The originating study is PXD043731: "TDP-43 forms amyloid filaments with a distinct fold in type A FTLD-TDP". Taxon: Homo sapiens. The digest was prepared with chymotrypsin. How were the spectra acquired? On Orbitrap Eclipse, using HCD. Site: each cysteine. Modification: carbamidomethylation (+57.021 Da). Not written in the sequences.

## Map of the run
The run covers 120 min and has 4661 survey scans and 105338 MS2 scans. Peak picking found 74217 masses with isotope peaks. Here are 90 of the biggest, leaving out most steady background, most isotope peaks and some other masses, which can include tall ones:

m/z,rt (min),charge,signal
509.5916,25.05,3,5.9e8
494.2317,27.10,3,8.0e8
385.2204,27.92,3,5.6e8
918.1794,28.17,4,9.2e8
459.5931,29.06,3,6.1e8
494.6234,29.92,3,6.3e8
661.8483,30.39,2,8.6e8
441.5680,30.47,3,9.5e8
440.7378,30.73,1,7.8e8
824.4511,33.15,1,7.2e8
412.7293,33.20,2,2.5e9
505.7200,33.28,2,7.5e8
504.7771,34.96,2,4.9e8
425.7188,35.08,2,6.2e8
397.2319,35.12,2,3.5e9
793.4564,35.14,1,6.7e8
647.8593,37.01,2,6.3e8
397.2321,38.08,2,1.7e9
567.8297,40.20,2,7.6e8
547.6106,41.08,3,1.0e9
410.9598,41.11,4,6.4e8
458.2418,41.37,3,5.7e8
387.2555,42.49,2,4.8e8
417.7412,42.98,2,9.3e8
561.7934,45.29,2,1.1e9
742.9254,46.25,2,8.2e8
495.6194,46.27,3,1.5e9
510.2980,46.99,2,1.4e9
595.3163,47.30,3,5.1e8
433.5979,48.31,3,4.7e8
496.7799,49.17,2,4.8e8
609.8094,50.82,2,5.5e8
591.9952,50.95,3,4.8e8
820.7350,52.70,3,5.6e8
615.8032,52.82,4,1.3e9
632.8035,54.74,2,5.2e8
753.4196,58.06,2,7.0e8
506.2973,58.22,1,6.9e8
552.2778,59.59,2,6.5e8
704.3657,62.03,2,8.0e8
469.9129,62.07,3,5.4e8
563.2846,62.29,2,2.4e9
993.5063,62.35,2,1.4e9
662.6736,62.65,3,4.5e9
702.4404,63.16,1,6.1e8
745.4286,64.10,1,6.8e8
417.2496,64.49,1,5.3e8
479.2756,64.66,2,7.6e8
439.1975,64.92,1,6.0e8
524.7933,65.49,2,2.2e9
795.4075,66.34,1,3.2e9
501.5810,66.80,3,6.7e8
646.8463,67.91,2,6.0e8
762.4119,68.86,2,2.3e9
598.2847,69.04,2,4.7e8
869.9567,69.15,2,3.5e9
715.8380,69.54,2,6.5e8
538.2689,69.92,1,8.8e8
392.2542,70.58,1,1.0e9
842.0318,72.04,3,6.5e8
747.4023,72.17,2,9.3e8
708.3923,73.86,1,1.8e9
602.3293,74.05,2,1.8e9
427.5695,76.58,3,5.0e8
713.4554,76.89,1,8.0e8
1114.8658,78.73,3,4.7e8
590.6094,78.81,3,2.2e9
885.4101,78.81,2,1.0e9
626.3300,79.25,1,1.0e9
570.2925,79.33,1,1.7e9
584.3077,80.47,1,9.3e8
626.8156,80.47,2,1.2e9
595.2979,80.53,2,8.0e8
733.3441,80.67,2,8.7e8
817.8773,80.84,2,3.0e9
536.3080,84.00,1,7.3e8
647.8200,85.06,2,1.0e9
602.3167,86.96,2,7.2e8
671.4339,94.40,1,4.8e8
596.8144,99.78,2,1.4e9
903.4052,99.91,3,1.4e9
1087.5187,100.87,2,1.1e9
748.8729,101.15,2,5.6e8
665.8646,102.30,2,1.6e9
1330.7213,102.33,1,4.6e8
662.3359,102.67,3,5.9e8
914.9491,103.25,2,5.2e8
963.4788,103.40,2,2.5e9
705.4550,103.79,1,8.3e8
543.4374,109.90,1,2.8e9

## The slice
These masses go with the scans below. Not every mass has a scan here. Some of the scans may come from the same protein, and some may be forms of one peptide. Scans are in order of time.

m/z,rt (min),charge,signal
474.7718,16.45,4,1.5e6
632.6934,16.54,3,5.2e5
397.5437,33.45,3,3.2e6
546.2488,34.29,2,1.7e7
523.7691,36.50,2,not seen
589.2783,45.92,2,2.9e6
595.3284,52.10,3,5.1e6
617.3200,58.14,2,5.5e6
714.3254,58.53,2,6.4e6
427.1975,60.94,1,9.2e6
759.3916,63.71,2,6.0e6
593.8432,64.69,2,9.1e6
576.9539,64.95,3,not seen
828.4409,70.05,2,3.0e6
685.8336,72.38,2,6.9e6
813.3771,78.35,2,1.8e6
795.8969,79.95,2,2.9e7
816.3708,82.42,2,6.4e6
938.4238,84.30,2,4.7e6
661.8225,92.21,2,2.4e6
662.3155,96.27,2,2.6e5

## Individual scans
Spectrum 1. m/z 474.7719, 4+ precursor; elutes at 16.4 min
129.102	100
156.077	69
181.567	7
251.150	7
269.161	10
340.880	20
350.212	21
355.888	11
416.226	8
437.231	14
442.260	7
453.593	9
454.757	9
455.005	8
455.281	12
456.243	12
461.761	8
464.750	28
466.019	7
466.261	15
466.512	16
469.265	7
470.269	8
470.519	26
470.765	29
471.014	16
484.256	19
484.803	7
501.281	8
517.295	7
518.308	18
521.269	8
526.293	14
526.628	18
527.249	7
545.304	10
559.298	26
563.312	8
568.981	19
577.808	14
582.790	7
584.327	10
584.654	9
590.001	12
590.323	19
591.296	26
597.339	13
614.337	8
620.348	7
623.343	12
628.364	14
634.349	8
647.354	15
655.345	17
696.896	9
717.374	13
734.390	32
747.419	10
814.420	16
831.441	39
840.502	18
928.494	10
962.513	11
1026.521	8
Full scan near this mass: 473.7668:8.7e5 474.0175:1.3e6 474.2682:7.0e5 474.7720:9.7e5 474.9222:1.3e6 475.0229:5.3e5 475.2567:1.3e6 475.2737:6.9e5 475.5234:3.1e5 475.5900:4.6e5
Peak labels: [(518.308, "y4"), (647.354, "y5"), (734.390, "y6"), (831.441, "y7"), (416.226, "y7++"), (928.494, "y8"), (464.750, "y8++"), (590.001, "y15+++"), (614.337, "b5"), (484.803, "b8++"), (355.888, "b9+++"), (501.281, "y4-NH3"), (814.420, "y7-NH3"), (470.269, "parent-H2O++++"), (470.519, "parent-NH3++++")]
Candidate: KEEARKLLPPSEKRTN, 0.90

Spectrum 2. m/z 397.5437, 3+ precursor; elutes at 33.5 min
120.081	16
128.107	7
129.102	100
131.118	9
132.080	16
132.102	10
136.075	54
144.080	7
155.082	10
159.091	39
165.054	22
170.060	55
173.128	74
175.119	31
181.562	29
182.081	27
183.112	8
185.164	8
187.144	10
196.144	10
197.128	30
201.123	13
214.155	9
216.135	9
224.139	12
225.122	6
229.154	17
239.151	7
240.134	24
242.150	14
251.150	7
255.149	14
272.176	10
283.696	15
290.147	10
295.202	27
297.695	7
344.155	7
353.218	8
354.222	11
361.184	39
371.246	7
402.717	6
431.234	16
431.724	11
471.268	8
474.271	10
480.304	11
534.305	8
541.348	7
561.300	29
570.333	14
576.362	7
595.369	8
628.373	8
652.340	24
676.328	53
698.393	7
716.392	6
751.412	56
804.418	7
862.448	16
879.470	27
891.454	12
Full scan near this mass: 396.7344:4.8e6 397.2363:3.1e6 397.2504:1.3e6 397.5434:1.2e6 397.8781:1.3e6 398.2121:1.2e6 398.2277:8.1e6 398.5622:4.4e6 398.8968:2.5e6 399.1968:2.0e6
Peak labels: [(175.119, "y1"), (290.147, "y2"), (361.184, "y3"), (474.271, "y4"), (561.300, "y5"), (676.328, "y6"), (804.418, "y7"), (402.717, "y7++"), (891.454, "y8"), (344.155, "y3-NH3"), (272.176, "a2"), (159.091, "immonium W")]
Candidate: WISKDSLADR, 0.99

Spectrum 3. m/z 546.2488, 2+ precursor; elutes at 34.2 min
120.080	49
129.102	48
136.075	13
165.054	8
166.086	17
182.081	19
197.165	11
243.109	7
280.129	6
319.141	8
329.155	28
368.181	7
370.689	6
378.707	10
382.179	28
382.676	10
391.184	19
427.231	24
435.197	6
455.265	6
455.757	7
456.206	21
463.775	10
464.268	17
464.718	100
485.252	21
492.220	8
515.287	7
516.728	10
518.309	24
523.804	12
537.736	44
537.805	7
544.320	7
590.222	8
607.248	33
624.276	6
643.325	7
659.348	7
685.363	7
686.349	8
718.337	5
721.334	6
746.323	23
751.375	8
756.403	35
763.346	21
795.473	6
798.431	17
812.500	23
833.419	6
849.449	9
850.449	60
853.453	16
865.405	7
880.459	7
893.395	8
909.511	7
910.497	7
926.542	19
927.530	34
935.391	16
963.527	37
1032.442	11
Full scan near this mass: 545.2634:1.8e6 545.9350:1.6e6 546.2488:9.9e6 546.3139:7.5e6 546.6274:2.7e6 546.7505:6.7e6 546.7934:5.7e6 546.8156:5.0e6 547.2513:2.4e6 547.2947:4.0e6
Peak labels: [(182.081, "y1"), (485.252, "y3"), (935.391, "y7"), (329.155, "b3"), (492.220, "b4"), (607.248, "b5"), (763.346, "b6"), (382.179, "b6++"), (590.222, "b5-NH3"), (746.323, "b6-NH3"), (893.395, "b7-NH3"), (537.736, "parent-NH3++"), (435.197, "YDR internal"), (120.080, "immonium F"), (136.075, "immonium Y")]
Candidate: RGDYDRFY, 0.99
Probable second peptide in the scan: KIVRVSENF [z=2] - y1 166.086, y2 280.129, y6 751.375, b7 812.500, b8 926.542, y8 963.527

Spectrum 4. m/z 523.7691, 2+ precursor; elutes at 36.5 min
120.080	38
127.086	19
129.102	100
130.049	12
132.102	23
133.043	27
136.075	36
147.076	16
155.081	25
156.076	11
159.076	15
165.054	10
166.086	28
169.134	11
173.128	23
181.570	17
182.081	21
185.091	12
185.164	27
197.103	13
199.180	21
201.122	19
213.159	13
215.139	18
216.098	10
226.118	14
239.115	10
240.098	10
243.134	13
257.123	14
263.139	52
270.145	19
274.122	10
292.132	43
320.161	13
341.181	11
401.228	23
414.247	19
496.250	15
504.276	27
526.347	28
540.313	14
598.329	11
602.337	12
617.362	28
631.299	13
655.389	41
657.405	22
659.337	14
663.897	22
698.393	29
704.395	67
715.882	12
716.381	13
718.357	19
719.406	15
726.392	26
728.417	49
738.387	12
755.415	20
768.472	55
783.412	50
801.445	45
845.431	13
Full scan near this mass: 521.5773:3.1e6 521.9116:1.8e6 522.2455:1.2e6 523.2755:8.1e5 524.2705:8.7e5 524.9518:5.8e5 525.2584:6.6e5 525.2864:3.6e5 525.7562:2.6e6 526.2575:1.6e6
Peak labels: [(132.102, "y1"), (292.132, "y2"), (213.159, "b2"), (540.313, "b5"), (274.122, "y2-H2O"), (185.164, "a2"), (133.043, "immonium C(cam)")]
Candidate: LVQQASQCL, 0.75 / anything else, 0.25

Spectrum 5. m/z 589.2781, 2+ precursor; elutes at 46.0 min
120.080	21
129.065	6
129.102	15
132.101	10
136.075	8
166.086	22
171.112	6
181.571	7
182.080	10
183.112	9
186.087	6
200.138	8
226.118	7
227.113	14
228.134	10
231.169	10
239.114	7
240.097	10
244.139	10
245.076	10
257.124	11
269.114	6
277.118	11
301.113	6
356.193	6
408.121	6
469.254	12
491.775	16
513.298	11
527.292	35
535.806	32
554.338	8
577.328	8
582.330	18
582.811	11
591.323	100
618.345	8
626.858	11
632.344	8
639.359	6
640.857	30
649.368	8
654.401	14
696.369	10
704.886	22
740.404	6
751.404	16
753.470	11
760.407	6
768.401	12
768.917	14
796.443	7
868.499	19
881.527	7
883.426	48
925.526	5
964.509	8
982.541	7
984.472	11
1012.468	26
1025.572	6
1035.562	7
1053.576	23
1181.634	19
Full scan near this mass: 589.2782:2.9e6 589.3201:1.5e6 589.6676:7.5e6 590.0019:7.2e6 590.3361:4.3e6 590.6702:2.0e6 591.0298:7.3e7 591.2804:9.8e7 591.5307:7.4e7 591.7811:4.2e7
Peak labels: [(166.086, "y1"), (244.139, "b2"), (469.254, "b4"), (582.330, "b5"), (639.359, "b6"), (768.401, "b7"), (883.426, "b8"), (1012.468, "b9"), (277.118, "y2-H2O"), (227.113, "b2-NH3"), (554.338, "a5"), (740.404, "a7"), (984.472, "a9"), (120.080, "immonium F")]
Candidate: SRPQLGEDEF, 0.99

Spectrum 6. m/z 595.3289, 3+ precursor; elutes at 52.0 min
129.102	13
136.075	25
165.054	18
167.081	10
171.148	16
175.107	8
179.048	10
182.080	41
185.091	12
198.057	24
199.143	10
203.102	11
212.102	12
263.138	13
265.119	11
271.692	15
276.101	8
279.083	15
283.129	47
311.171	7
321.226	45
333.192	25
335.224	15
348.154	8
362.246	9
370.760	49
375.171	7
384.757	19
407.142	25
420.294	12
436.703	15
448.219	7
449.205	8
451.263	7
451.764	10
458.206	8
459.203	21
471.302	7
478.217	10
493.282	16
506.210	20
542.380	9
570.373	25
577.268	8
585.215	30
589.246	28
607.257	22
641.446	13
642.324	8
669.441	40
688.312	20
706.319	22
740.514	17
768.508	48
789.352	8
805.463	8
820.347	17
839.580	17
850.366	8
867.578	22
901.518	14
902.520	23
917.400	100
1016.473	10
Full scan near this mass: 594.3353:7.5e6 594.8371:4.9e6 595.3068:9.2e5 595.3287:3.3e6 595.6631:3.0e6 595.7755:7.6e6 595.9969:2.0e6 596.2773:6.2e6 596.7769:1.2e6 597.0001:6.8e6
Peak labels: [(333.192, "y2"), (448.219, "y3"), (820.347, "y6"), (917.400, "y7"), (459.203, "y7++"), (1016.473, "y8"), (471.302, "b4"), (570.373, "b5"), (669.441, "b6"), (335.224, "b6++"), (768.508, "b7"), (384.757, "b7++"), (867.578, "b8"), (129.102, "y1-H2O"), (542.380, "a5"), (641.446, "a6"), (740.514, "a7"), (839.580, "a8"), (311.171, "VPN internal"), (585.215, "PNEED internal")]
Candidate: SRKVVVVVPNEEDWK, 0.99

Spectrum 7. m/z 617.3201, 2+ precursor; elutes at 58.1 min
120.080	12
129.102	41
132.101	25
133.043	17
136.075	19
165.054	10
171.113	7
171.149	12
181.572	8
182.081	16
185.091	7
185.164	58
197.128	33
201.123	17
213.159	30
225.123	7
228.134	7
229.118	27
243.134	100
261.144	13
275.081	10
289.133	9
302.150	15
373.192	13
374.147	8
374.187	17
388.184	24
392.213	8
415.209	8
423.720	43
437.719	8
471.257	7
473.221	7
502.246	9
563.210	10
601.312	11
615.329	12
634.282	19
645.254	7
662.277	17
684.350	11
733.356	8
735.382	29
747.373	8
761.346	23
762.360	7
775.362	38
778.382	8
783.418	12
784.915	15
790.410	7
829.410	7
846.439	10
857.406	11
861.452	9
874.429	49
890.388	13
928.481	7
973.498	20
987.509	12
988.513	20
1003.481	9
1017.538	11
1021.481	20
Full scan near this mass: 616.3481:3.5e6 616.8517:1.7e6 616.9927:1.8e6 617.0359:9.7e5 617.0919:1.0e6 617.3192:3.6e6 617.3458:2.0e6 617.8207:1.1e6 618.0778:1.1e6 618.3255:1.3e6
Peak labels: [(132.101, "y1"), (261.144, "y2"), (733.356, "y6"), (861.452, "y7"), (1021.481, "y8"), (213.159, "b2"), (373.192, "b3"), (615.329, "b5"), (775.362, "b6"), (388.184, "b6++"), (874.429, "b7"), (437.719, "b7++"), (973.498, "b8"), (243.134, "y2-H2O"), (857.406, "b7-NH3"), (185.164, "a2"), (846.439, "a7"), (201.123, "VE-CO internal"), (229.118, "VE internal"), (275.081, "NC internal"), (289.133, "CK internal"), (374.147, "NCV internal"), (473.221, "NCVV internal"), (502.246, "KNCV internal"), (563.210, "CKNC internal"), (133.043, "immonium C(cam)")]
Candidate: VLCKNCVVEL, 0.99

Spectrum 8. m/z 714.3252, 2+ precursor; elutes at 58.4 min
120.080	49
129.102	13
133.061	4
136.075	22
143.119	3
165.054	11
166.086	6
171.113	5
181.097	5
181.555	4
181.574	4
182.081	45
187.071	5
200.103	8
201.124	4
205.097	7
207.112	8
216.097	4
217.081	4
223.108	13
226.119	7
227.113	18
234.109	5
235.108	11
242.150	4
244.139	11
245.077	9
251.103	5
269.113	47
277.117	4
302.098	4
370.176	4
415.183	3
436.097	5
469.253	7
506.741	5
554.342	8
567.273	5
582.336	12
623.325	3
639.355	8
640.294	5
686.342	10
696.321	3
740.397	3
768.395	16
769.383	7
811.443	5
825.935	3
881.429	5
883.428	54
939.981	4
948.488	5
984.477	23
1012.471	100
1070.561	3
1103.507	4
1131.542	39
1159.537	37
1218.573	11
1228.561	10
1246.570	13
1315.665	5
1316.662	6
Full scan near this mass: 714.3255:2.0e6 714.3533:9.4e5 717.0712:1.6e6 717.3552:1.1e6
Compared with scan 5, this peptide measures about 250.09 Da heavier. Shared peaks include that scan's b2, b4, b5, b6, b7, b8 and b9.
Peak labels: [(182.081, "y1"), (269.113, "y2"), (244.139, "b2"), (469.253, "b4"), (582.336, "b5"), (639.355, "b6"), (768.395, "b7"), (883.428, "b8"), (1012.471, "b9"), (506.741, "b9++"), (1159.537, "b10"), (1246.570, "b11"), (251.103, "y2-H2O"), (227.113, "b2-NH3"), (1228.561, "b11-H2O"), (554.342, "a5"), (984.477, "a9"), (1131.542, "a10"), (1218.573, "a11"), (143.119, "LG-CO internal"), (171.113, "LG internal"), (187.071, "GE internal"), (207.112, "FS-CO internal"), (217.081, "ED-CO internal"), (226.119, "PQ internal"), (235.108, "FS internal"), (242.150, "QL internal"), (245.077, "ED internal"), (277.117, "EF internal"), (302.098, "GED internal"), (415.183, "LGED internal"), (640.294, "PQLGED internal"), (120.080, "immonium F"), (136.075, "immonium Y")]
Candidate: SRPQLGEDEFSY, 0.99

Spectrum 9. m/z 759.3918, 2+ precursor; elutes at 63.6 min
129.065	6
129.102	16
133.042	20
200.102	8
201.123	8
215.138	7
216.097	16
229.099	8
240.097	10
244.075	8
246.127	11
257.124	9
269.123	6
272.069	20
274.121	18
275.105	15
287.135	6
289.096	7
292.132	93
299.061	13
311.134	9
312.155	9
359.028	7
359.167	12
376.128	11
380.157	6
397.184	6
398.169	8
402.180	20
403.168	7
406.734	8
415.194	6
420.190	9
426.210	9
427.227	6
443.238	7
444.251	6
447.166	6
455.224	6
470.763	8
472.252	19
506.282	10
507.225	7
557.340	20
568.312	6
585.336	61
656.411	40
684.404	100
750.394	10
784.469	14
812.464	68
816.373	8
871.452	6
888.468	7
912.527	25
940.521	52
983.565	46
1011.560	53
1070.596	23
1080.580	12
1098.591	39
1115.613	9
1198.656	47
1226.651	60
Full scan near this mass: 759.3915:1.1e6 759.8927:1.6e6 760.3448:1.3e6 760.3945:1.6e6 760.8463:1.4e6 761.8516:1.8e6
Peak labels: [(292.132, "y2"), (420.190, "y3"), (507.225, "y4"), (359.167, "b3"), (472.252, "b4"), (585.336, "b5"), (684.404, "b6"), (812.464, "b7"), (406.734, "b7++"), (940.521, "b8"), (470.763, "b8++"), (1011.560, "b9"), (506.282, "b9++"), (1098.591, "b10"), (1226.651, "b11"), (274.121, "y2-H2O"), (402.180, "y3-H2O"), (403.168, "y3-NH3"), (816.373, "y7-H2O"), (455.224, "b4-NH3"), (568.312, "b5-NH3"), (1080.580, "b10-H2O"), (557.340, "a5"), (656.411, "a6"), (784.469, "a7"), (912.527, "a8"), (983.565, "a9"), (1070.596, "a10"), (1198.656, "a11"), (200.102, "QA internal"), (216.097, "SQ internal"), (257.124, "QQ internal"), (269.123, "QAS-H2O internal"), (287.135, "QAS internal"), (289.096, "QC internal"), (376.128, "SQC internal"), (415.194, "QQAS internal"), (427.227, "VQQA internal"), (447.166, "ASQC internal"), (133.042, "immonium C(cam)")]
Candidate: SRDLLVQQASQCL, 0.99

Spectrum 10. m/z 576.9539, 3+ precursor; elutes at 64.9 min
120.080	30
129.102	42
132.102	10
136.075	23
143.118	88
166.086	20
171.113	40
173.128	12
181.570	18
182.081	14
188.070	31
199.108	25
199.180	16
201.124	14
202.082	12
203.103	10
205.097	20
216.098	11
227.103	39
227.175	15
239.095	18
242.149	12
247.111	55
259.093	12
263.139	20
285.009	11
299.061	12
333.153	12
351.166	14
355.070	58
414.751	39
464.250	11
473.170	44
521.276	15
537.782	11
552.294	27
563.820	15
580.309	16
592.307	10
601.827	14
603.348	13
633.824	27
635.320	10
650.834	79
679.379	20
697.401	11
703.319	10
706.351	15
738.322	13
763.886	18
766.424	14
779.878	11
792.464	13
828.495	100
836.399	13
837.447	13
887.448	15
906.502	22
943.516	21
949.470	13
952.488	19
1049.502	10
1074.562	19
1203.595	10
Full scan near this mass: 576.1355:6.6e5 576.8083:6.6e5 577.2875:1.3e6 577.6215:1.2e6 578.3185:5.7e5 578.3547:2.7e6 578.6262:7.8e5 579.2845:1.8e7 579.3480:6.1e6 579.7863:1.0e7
Peak labels: [(132.102, "y1"), (603.348, "y5"), (828.495, "y7"), (414.751, "y7++"), (943.516, "y8"), (1074.562, "y9"), (537.782, "y9++"), (1203.595, "y10"), (650.834, "y11++"), (779.878, "y13++"), (171.113, "b2"), (227.175, "y2-H2O"), (706.351, "y12-H2O++"), (143.118, "a2"), (473.170, "PEMD internal"), (697.401, "PKSRDL internal")]
Candidate: GLEEPEMDPKSRDLL, 0.99

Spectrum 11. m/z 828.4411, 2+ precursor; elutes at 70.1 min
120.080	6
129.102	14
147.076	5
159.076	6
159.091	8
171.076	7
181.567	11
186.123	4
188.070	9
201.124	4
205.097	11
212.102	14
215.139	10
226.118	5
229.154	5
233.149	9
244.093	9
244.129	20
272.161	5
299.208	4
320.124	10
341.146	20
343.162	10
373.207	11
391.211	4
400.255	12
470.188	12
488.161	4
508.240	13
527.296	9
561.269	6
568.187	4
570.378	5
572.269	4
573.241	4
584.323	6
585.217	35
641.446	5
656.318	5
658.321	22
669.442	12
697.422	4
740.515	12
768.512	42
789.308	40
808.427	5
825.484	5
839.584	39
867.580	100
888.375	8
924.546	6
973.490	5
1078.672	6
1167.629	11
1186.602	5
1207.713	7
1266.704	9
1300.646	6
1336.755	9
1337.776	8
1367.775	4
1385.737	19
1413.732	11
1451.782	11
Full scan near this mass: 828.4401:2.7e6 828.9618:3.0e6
Relative to scan 6, the neutral mass is about 128.10 Da lighter. Recurring here: scan 6's b5, b6, b7 and b8. Shifted by that mass: scan 6's y2 to 205.097 (y1 here), y3 to 320.124 (y2 here), y7 to 789.308 (y6 here), y8 to 888.375 (y7 here).
Peak labels: [(205.097, "y1"), (320.124, "y2"), (789.308, "y6"), (888.375, "y7"), (570.378, "b5"), (669.442, "b6"), (768.512, "b7"), (867.580, "b8"), (1078.672, "b10"), (1207.713, "b11"), (1336.755, "b12"), (1451.782, "b13"), (641.446, "a6"), (740.515, "a7"), (839.584, "a8"), (341.146, "PNE internal"), (470.188, "PNEE internal"), (488.161, "NEED internal"), (585.217, "PNEED internal"), (159.091, "immonium W")]
Candidate: SRKVVVVVPNEEDW, 0.99

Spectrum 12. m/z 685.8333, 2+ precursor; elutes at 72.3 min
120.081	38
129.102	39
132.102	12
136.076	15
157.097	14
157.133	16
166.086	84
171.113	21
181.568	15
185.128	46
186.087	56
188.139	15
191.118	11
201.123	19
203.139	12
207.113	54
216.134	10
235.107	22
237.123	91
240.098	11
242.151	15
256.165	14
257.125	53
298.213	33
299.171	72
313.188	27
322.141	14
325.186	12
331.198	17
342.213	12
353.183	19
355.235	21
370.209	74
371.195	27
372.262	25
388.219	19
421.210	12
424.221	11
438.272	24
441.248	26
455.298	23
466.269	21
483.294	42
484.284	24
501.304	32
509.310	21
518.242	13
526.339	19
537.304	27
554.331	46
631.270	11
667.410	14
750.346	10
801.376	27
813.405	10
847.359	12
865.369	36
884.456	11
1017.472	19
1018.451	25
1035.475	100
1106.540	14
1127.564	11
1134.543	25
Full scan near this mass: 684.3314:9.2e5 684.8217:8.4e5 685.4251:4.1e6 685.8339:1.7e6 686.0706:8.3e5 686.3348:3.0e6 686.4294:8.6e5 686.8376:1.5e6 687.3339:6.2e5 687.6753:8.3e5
Peak labels: [(166.086, "y1"), (237.123, "y2"), (235.107, "b2"), (322.141, "b3"), (750.346, "b7"), (865.369, "b8"), (1035.475, "b10"), (518.242, "b10++"), (1134.543, "b11"), (847.359, "b8-H2O"), (1017.472, "b10-H2O"), (1018.451, "b10-NH3"), (207.113, "a2"), (120.081, "immonium F")]
Candidate: SFSKNGEDLGVAF, 0.99

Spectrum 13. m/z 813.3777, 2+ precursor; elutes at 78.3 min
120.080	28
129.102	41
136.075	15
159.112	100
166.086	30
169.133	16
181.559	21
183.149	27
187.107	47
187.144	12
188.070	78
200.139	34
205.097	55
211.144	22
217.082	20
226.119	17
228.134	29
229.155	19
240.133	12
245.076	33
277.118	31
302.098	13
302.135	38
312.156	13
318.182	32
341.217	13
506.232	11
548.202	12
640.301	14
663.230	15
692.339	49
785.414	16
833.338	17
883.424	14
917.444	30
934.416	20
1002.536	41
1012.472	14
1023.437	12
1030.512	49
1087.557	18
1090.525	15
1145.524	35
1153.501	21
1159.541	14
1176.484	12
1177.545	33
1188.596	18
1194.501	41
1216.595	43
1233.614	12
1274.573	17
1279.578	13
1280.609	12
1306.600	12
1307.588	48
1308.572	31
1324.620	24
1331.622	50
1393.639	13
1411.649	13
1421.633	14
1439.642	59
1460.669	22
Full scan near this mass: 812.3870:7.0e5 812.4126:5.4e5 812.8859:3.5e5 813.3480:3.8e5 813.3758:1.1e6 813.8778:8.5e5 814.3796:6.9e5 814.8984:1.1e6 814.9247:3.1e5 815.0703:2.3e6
Relative to scan 5, this peptide measures about 448.20 Da heavier. Recurring here: scan 5's y1. Moved by the same mass: scan 5's b2 to 692.339 (b6 here), b4 to 917.444 (b8 here), b6 to 1087.557 (b10 here), b7 to 1216.595 (b11 here), b8 to 1331.622 (b12 here).
Peak labels: [(166.086, "y1"), (934.416, "y8"), (1090.525, "y9"), (1177.545, "y10"), (1324.620, "y11"), (1439.642, "y12"), (187.107, "b2"), (302.135, "b3"), (692.339, "b6"), (917.444, "b8"), (1087.557, "b10"), (1216.595, "b11"), (1331.622, "b12"), (1460.669, "b13"), (277.118, "y2-H2O"), (1159.541, "y10-H2O"), (1306.600, "y11-H2O"), (1307.588, "y11-NH3"), (1421.633, "y12-H2O"), (159.112, "a2"), (1188.596, "a11"), (217.082, "ED-CO internal"), (226.119, "PQ internal"), (245.076, "ED internal"), (302.098, "GED internal"), (506.232, "DFSR internal"), (120.080, "immonium F")]
Candidate: SVDFSRPQLGEDEF, 0.99

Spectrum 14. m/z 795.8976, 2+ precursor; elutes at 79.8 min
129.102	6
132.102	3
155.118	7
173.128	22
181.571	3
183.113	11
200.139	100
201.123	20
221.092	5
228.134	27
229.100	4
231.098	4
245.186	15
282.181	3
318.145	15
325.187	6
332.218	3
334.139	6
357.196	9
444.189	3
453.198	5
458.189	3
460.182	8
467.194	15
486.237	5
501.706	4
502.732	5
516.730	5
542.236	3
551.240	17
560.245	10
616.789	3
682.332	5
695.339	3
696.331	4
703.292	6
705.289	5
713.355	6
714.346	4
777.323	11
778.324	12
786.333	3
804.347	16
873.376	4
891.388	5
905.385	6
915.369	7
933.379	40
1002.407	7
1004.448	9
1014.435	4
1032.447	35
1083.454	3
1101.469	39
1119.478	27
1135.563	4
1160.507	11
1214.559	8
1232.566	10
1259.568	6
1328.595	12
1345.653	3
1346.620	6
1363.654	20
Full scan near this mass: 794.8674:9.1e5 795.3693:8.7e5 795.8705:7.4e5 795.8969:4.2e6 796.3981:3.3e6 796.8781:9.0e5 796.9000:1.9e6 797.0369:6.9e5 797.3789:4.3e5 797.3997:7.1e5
Peak labels: [(132.102, "y1"), (245.186, "y2"), (332.218, "y3"), (1135.563, "y10"), (1363.654, "y12"), (682.332, "y12++"), (228.134, "b2"), (325.187, "b3"), (1160.507, "b10"), (1259.568, "b11"), (1346.620, "b12"), (1345.653, "y12-H2O"), (696.331, "b6-NH3"), (1014.435, "b9-NH3"), (1328.595, "b12-H2O"), (200.139, "a2"), (357.196, "PMK internal"), (486.237, "PMKE internal"), (703.292, "PMKEGC internal")]
Candidate: NLPMKEGCTEVSLL, 0.99

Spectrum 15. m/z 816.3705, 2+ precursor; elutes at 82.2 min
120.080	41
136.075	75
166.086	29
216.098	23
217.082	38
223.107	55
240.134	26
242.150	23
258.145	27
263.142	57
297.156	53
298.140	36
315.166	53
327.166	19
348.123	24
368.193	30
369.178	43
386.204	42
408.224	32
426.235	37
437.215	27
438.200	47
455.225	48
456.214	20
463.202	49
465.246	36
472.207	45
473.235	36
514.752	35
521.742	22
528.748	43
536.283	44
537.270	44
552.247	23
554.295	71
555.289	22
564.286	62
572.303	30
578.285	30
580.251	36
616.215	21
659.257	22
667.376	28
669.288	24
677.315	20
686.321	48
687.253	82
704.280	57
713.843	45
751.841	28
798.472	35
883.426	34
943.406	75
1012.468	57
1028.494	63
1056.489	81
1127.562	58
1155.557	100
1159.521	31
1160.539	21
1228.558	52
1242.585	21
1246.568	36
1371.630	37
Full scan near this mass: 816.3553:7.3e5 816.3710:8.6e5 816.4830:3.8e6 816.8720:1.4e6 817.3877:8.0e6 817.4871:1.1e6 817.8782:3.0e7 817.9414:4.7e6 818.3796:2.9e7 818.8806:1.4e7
Compared with scan 8, the neutral mass is about 204.09 Da heavier. Shared peaks include that scan's b8, b9 and b11.
Peak labels: [(166.086, "y1"), (223.107, "y2"), (883.426, "b8"), (1012.468, "b9"), (1246.568, "b11"), (1228.558, "b11-H2O"), (120.080, "immonium F"), (136.075, "immonium Y")]
Candidate: SRPQLGEDEFSYGF, 0.90

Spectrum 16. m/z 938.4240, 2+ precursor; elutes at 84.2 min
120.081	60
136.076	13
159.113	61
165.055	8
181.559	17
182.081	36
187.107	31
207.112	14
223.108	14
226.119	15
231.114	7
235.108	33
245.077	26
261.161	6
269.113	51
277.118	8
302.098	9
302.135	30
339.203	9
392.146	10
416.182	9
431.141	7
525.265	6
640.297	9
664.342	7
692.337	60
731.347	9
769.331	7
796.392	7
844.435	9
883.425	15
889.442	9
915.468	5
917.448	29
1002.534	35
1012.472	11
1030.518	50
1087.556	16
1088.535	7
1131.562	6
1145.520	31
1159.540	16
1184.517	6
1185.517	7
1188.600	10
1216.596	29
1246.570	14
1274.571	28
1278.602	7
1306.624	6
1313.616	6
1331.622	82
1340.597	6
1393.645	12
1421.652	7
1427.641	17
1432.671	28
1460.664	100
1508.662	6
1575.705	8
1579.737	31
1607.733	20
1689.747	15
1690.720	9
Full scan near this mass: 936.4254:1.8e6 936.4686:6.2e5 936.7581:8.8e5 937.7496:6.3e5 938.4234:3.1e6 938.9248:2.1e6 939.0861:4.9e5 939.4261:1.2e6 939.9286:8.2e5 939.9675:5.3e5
Relative to scan 13, this peptide measures about 250.09 Da heavier. Shared peaks include scan 13's b2, b3, b6, b8, b10, b11, b12 and b13. Shifted by that mass: scan 13's y1 to 416.182 (y3 here), y8 to 1184.517 (y10 here), y9 to 1340.597 (y11 here), y10 to 1427.641 (y12 here), y12 to 1689.747 (y14 here).
Peak labels: [(182.081, "y1"), (269.113, "y2"), (416.182, "y3"), (1184.517, "y10"), (1340.597, "y11"), (1427.641, "y12"), (1689.747, "y14"), (187.107, "b2"), (302.135, "b3"), (692.337, "b6"), (917.448, "b8"), (1087.556, "b10"), (1216.596, "b11"), (1331.622, "b12"), (1460.664, "b13"), (1607.733, "b14"), (1313.616, "b12-H2O"), (159.113, "a2"), (664.342, "a6"), (1188.600, "a11"), (1432.671, "a13"), (1579.737, "a14"), (207.112, "FS-CO internal"), (226.119, "PQ internal"), (235.108, "FS internal"), (245.077, "ED internal"), (277.118, "EF internal"), (302.098, "GED internal"), (339.203, "PQL internal"), (392.146, "DEF internal"), (431.141, "GEDE internal"), (525.265, "PQLGE internal"), (640.297, "PQLGED internal"), (120.081, "immonium F"), (136.076, "immonium Y"), (1185.517, "y10 isotope")]
Candidate: SVDFSRPQLGEDEFSY, 0.99

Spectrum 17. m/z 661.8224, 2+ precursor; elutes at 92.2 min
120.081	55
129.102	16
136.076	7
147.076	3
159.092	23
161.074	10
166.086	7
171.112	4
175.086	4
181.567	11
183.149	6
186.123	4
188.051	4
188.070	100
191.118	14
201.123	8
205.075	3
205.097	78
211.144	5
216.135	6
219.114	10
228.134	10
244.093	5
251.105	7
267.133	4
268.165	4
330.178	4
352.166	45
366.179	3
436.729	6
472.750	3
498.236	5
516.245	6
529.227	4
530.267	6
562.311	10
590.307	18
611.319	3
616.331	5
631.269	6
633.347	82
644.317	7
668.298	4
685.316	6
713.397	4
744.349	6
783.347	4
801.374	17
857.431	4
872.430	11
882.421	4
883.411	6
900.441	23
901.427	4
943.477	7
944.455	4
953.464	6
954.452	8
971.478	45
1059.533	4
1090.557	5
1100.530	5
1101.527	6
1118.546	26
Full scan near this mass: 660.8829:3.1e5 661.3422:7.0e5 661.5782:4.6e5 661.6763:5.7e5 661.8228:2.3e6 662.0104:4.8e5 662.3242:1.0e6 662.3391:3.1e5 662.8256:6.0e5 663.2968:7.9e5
Peak labels: [(205.097, "y1"), (352.166, "y2"), (216.135, "b2"), (330.178, "b3"), (516.245, "b5"), (631.269, "b6"), (744.349, "b7"), (801.374, "b8"), (900.441, "b9"), (971.478, "b10"), (1118.546, "b11"), (498.236, "b5-H2O"), (883.411, "b9-NH3"), (953.464, "b10-H2O"), (954.452, "b10-NH3"), (1100.530, "b11-H2O"), (1101.527, "b11-NH3"), (1090.557, "a11"), (171.112, "LG internal"), (191.118, "AF-CO internal"), (219.114, "AF internal"), (228.134, "GVA internal"), (120.081, "immonium F"), (159.092, "immonium W")]
Candidate: SKNGEDLGVAFW, 0.98

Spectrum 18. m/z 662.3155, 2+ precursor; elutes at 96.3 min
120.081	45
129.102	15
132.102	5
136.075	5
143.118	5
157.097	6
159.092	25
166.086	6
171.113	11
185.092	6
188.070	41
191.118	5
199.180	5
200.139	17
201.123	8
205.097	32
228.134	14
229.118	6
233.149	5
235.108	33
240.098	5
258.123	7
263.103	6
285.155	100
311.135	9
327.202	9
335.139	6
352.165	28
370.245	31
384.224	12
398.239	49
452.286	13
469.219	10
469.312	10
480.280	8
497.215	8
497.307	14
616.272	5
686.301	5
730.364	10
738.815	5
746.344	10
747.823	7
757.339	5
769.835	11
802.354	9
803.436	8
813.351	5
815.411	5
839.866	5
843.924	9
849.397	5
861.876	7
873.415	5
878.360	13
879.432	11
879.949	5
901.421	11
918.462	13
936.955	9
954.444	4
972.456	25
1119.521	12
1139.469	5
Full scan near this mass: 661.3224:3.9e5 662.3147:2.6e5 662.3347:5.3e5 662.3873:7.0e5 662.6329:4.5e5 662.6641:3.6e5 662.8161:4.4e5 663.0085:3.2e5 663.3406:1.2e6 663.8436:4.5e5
Relative to scan 17, the neutral mass is about 0.99 Da heavier. Recurring here: scan 17's y1 and y2. Moved by the same mass: that scan's b8 to 802.354, b9 to 901.421, b10 to 972.456, b11 to 1119.521.
Peak labels: [(205.097, "y1"), (352.165, "y2"), (802.354, "b8"), (901.421, "b9"), (972.456, "b10"), (1119.521, "b11"), (954.444, "b10-H2O"), (228.134, "GVA internal"), (120.081, "immonium F"), (159.092, "immonium W")]
Candidate: SKN[+0.9840]GEDLGVAFW, 0.70 / anything else, 0.30

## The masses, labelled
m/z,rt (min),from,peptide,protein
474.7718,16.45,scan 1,KEEARKLLPPSEKRTN,HNRNPUL2
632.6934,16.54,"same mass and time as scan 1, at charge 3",KEEARKLLPPSEKRTN,HNRNPUL2
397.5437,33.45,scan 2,WISKDSLADR,HNRNPUL2
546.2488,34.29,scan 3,RGDYDRFY,HNRNPUL2
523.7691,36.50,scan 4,LVQQASQCL (uncertain),"HNRNPUL2, if the peptide is right"
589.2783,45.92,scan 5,SRPQLGEDEF,HNRNPUL2
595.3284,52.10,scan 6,SRKVVVVVPNEEDWK,HNRNPUL2
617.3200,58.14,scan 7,VLCKNCVVEL,HNRNPUL2
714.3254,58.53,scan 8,SRPQLGEDEFSY,HNRNPUL2
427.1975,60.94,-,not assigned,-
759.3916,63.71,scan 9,SRDLLVQQASQCL,HNRNPUL2
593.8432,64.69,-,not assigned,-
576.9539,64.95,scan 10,GLEEPEMDPKSRDLL,HNRNPUL2
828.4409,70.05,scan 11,SRKVVVVVPNEEDW,HNRNPUL2
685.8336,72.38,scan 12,SFSKNGEDLGVAF,HNRNPUL2
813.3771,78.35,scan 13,SVDFSRPQLGEDEF,HNRNPUL2
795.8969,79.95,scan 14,NLPMKEGCTEVSLL,HNRNPUL2
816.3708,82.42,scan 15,SRPQLGEDEFSYGF,HNRNPUL2
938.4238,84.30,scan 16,SVDFSRPQLGEDEFSY,HNRNPUL2
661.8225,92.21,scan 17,SKNGEDLGVAFW,HNRNPUL2
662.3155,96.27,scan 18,SKN[+0.9840]GEDLGVAFW (uncertain),"HNRNPUL2, if the peptide is right"

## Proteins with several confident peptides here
- Scans 1, 2, 3, 5, 6, 7, 8, 9, 10, 11, 12, 13, 14, 15, 16 and 17: 16 peptides of Heterogeneous nuclear ribonucleoprotein U-like protein 2 (HNRNPUL2, Q1KMD3). These scans cover residues 301-314, 319-336, 375-397, 403-412, 497-519, 556-570, 626-641 and 695-702 of its 747 residues. Scans 4 and 18 may belong here too.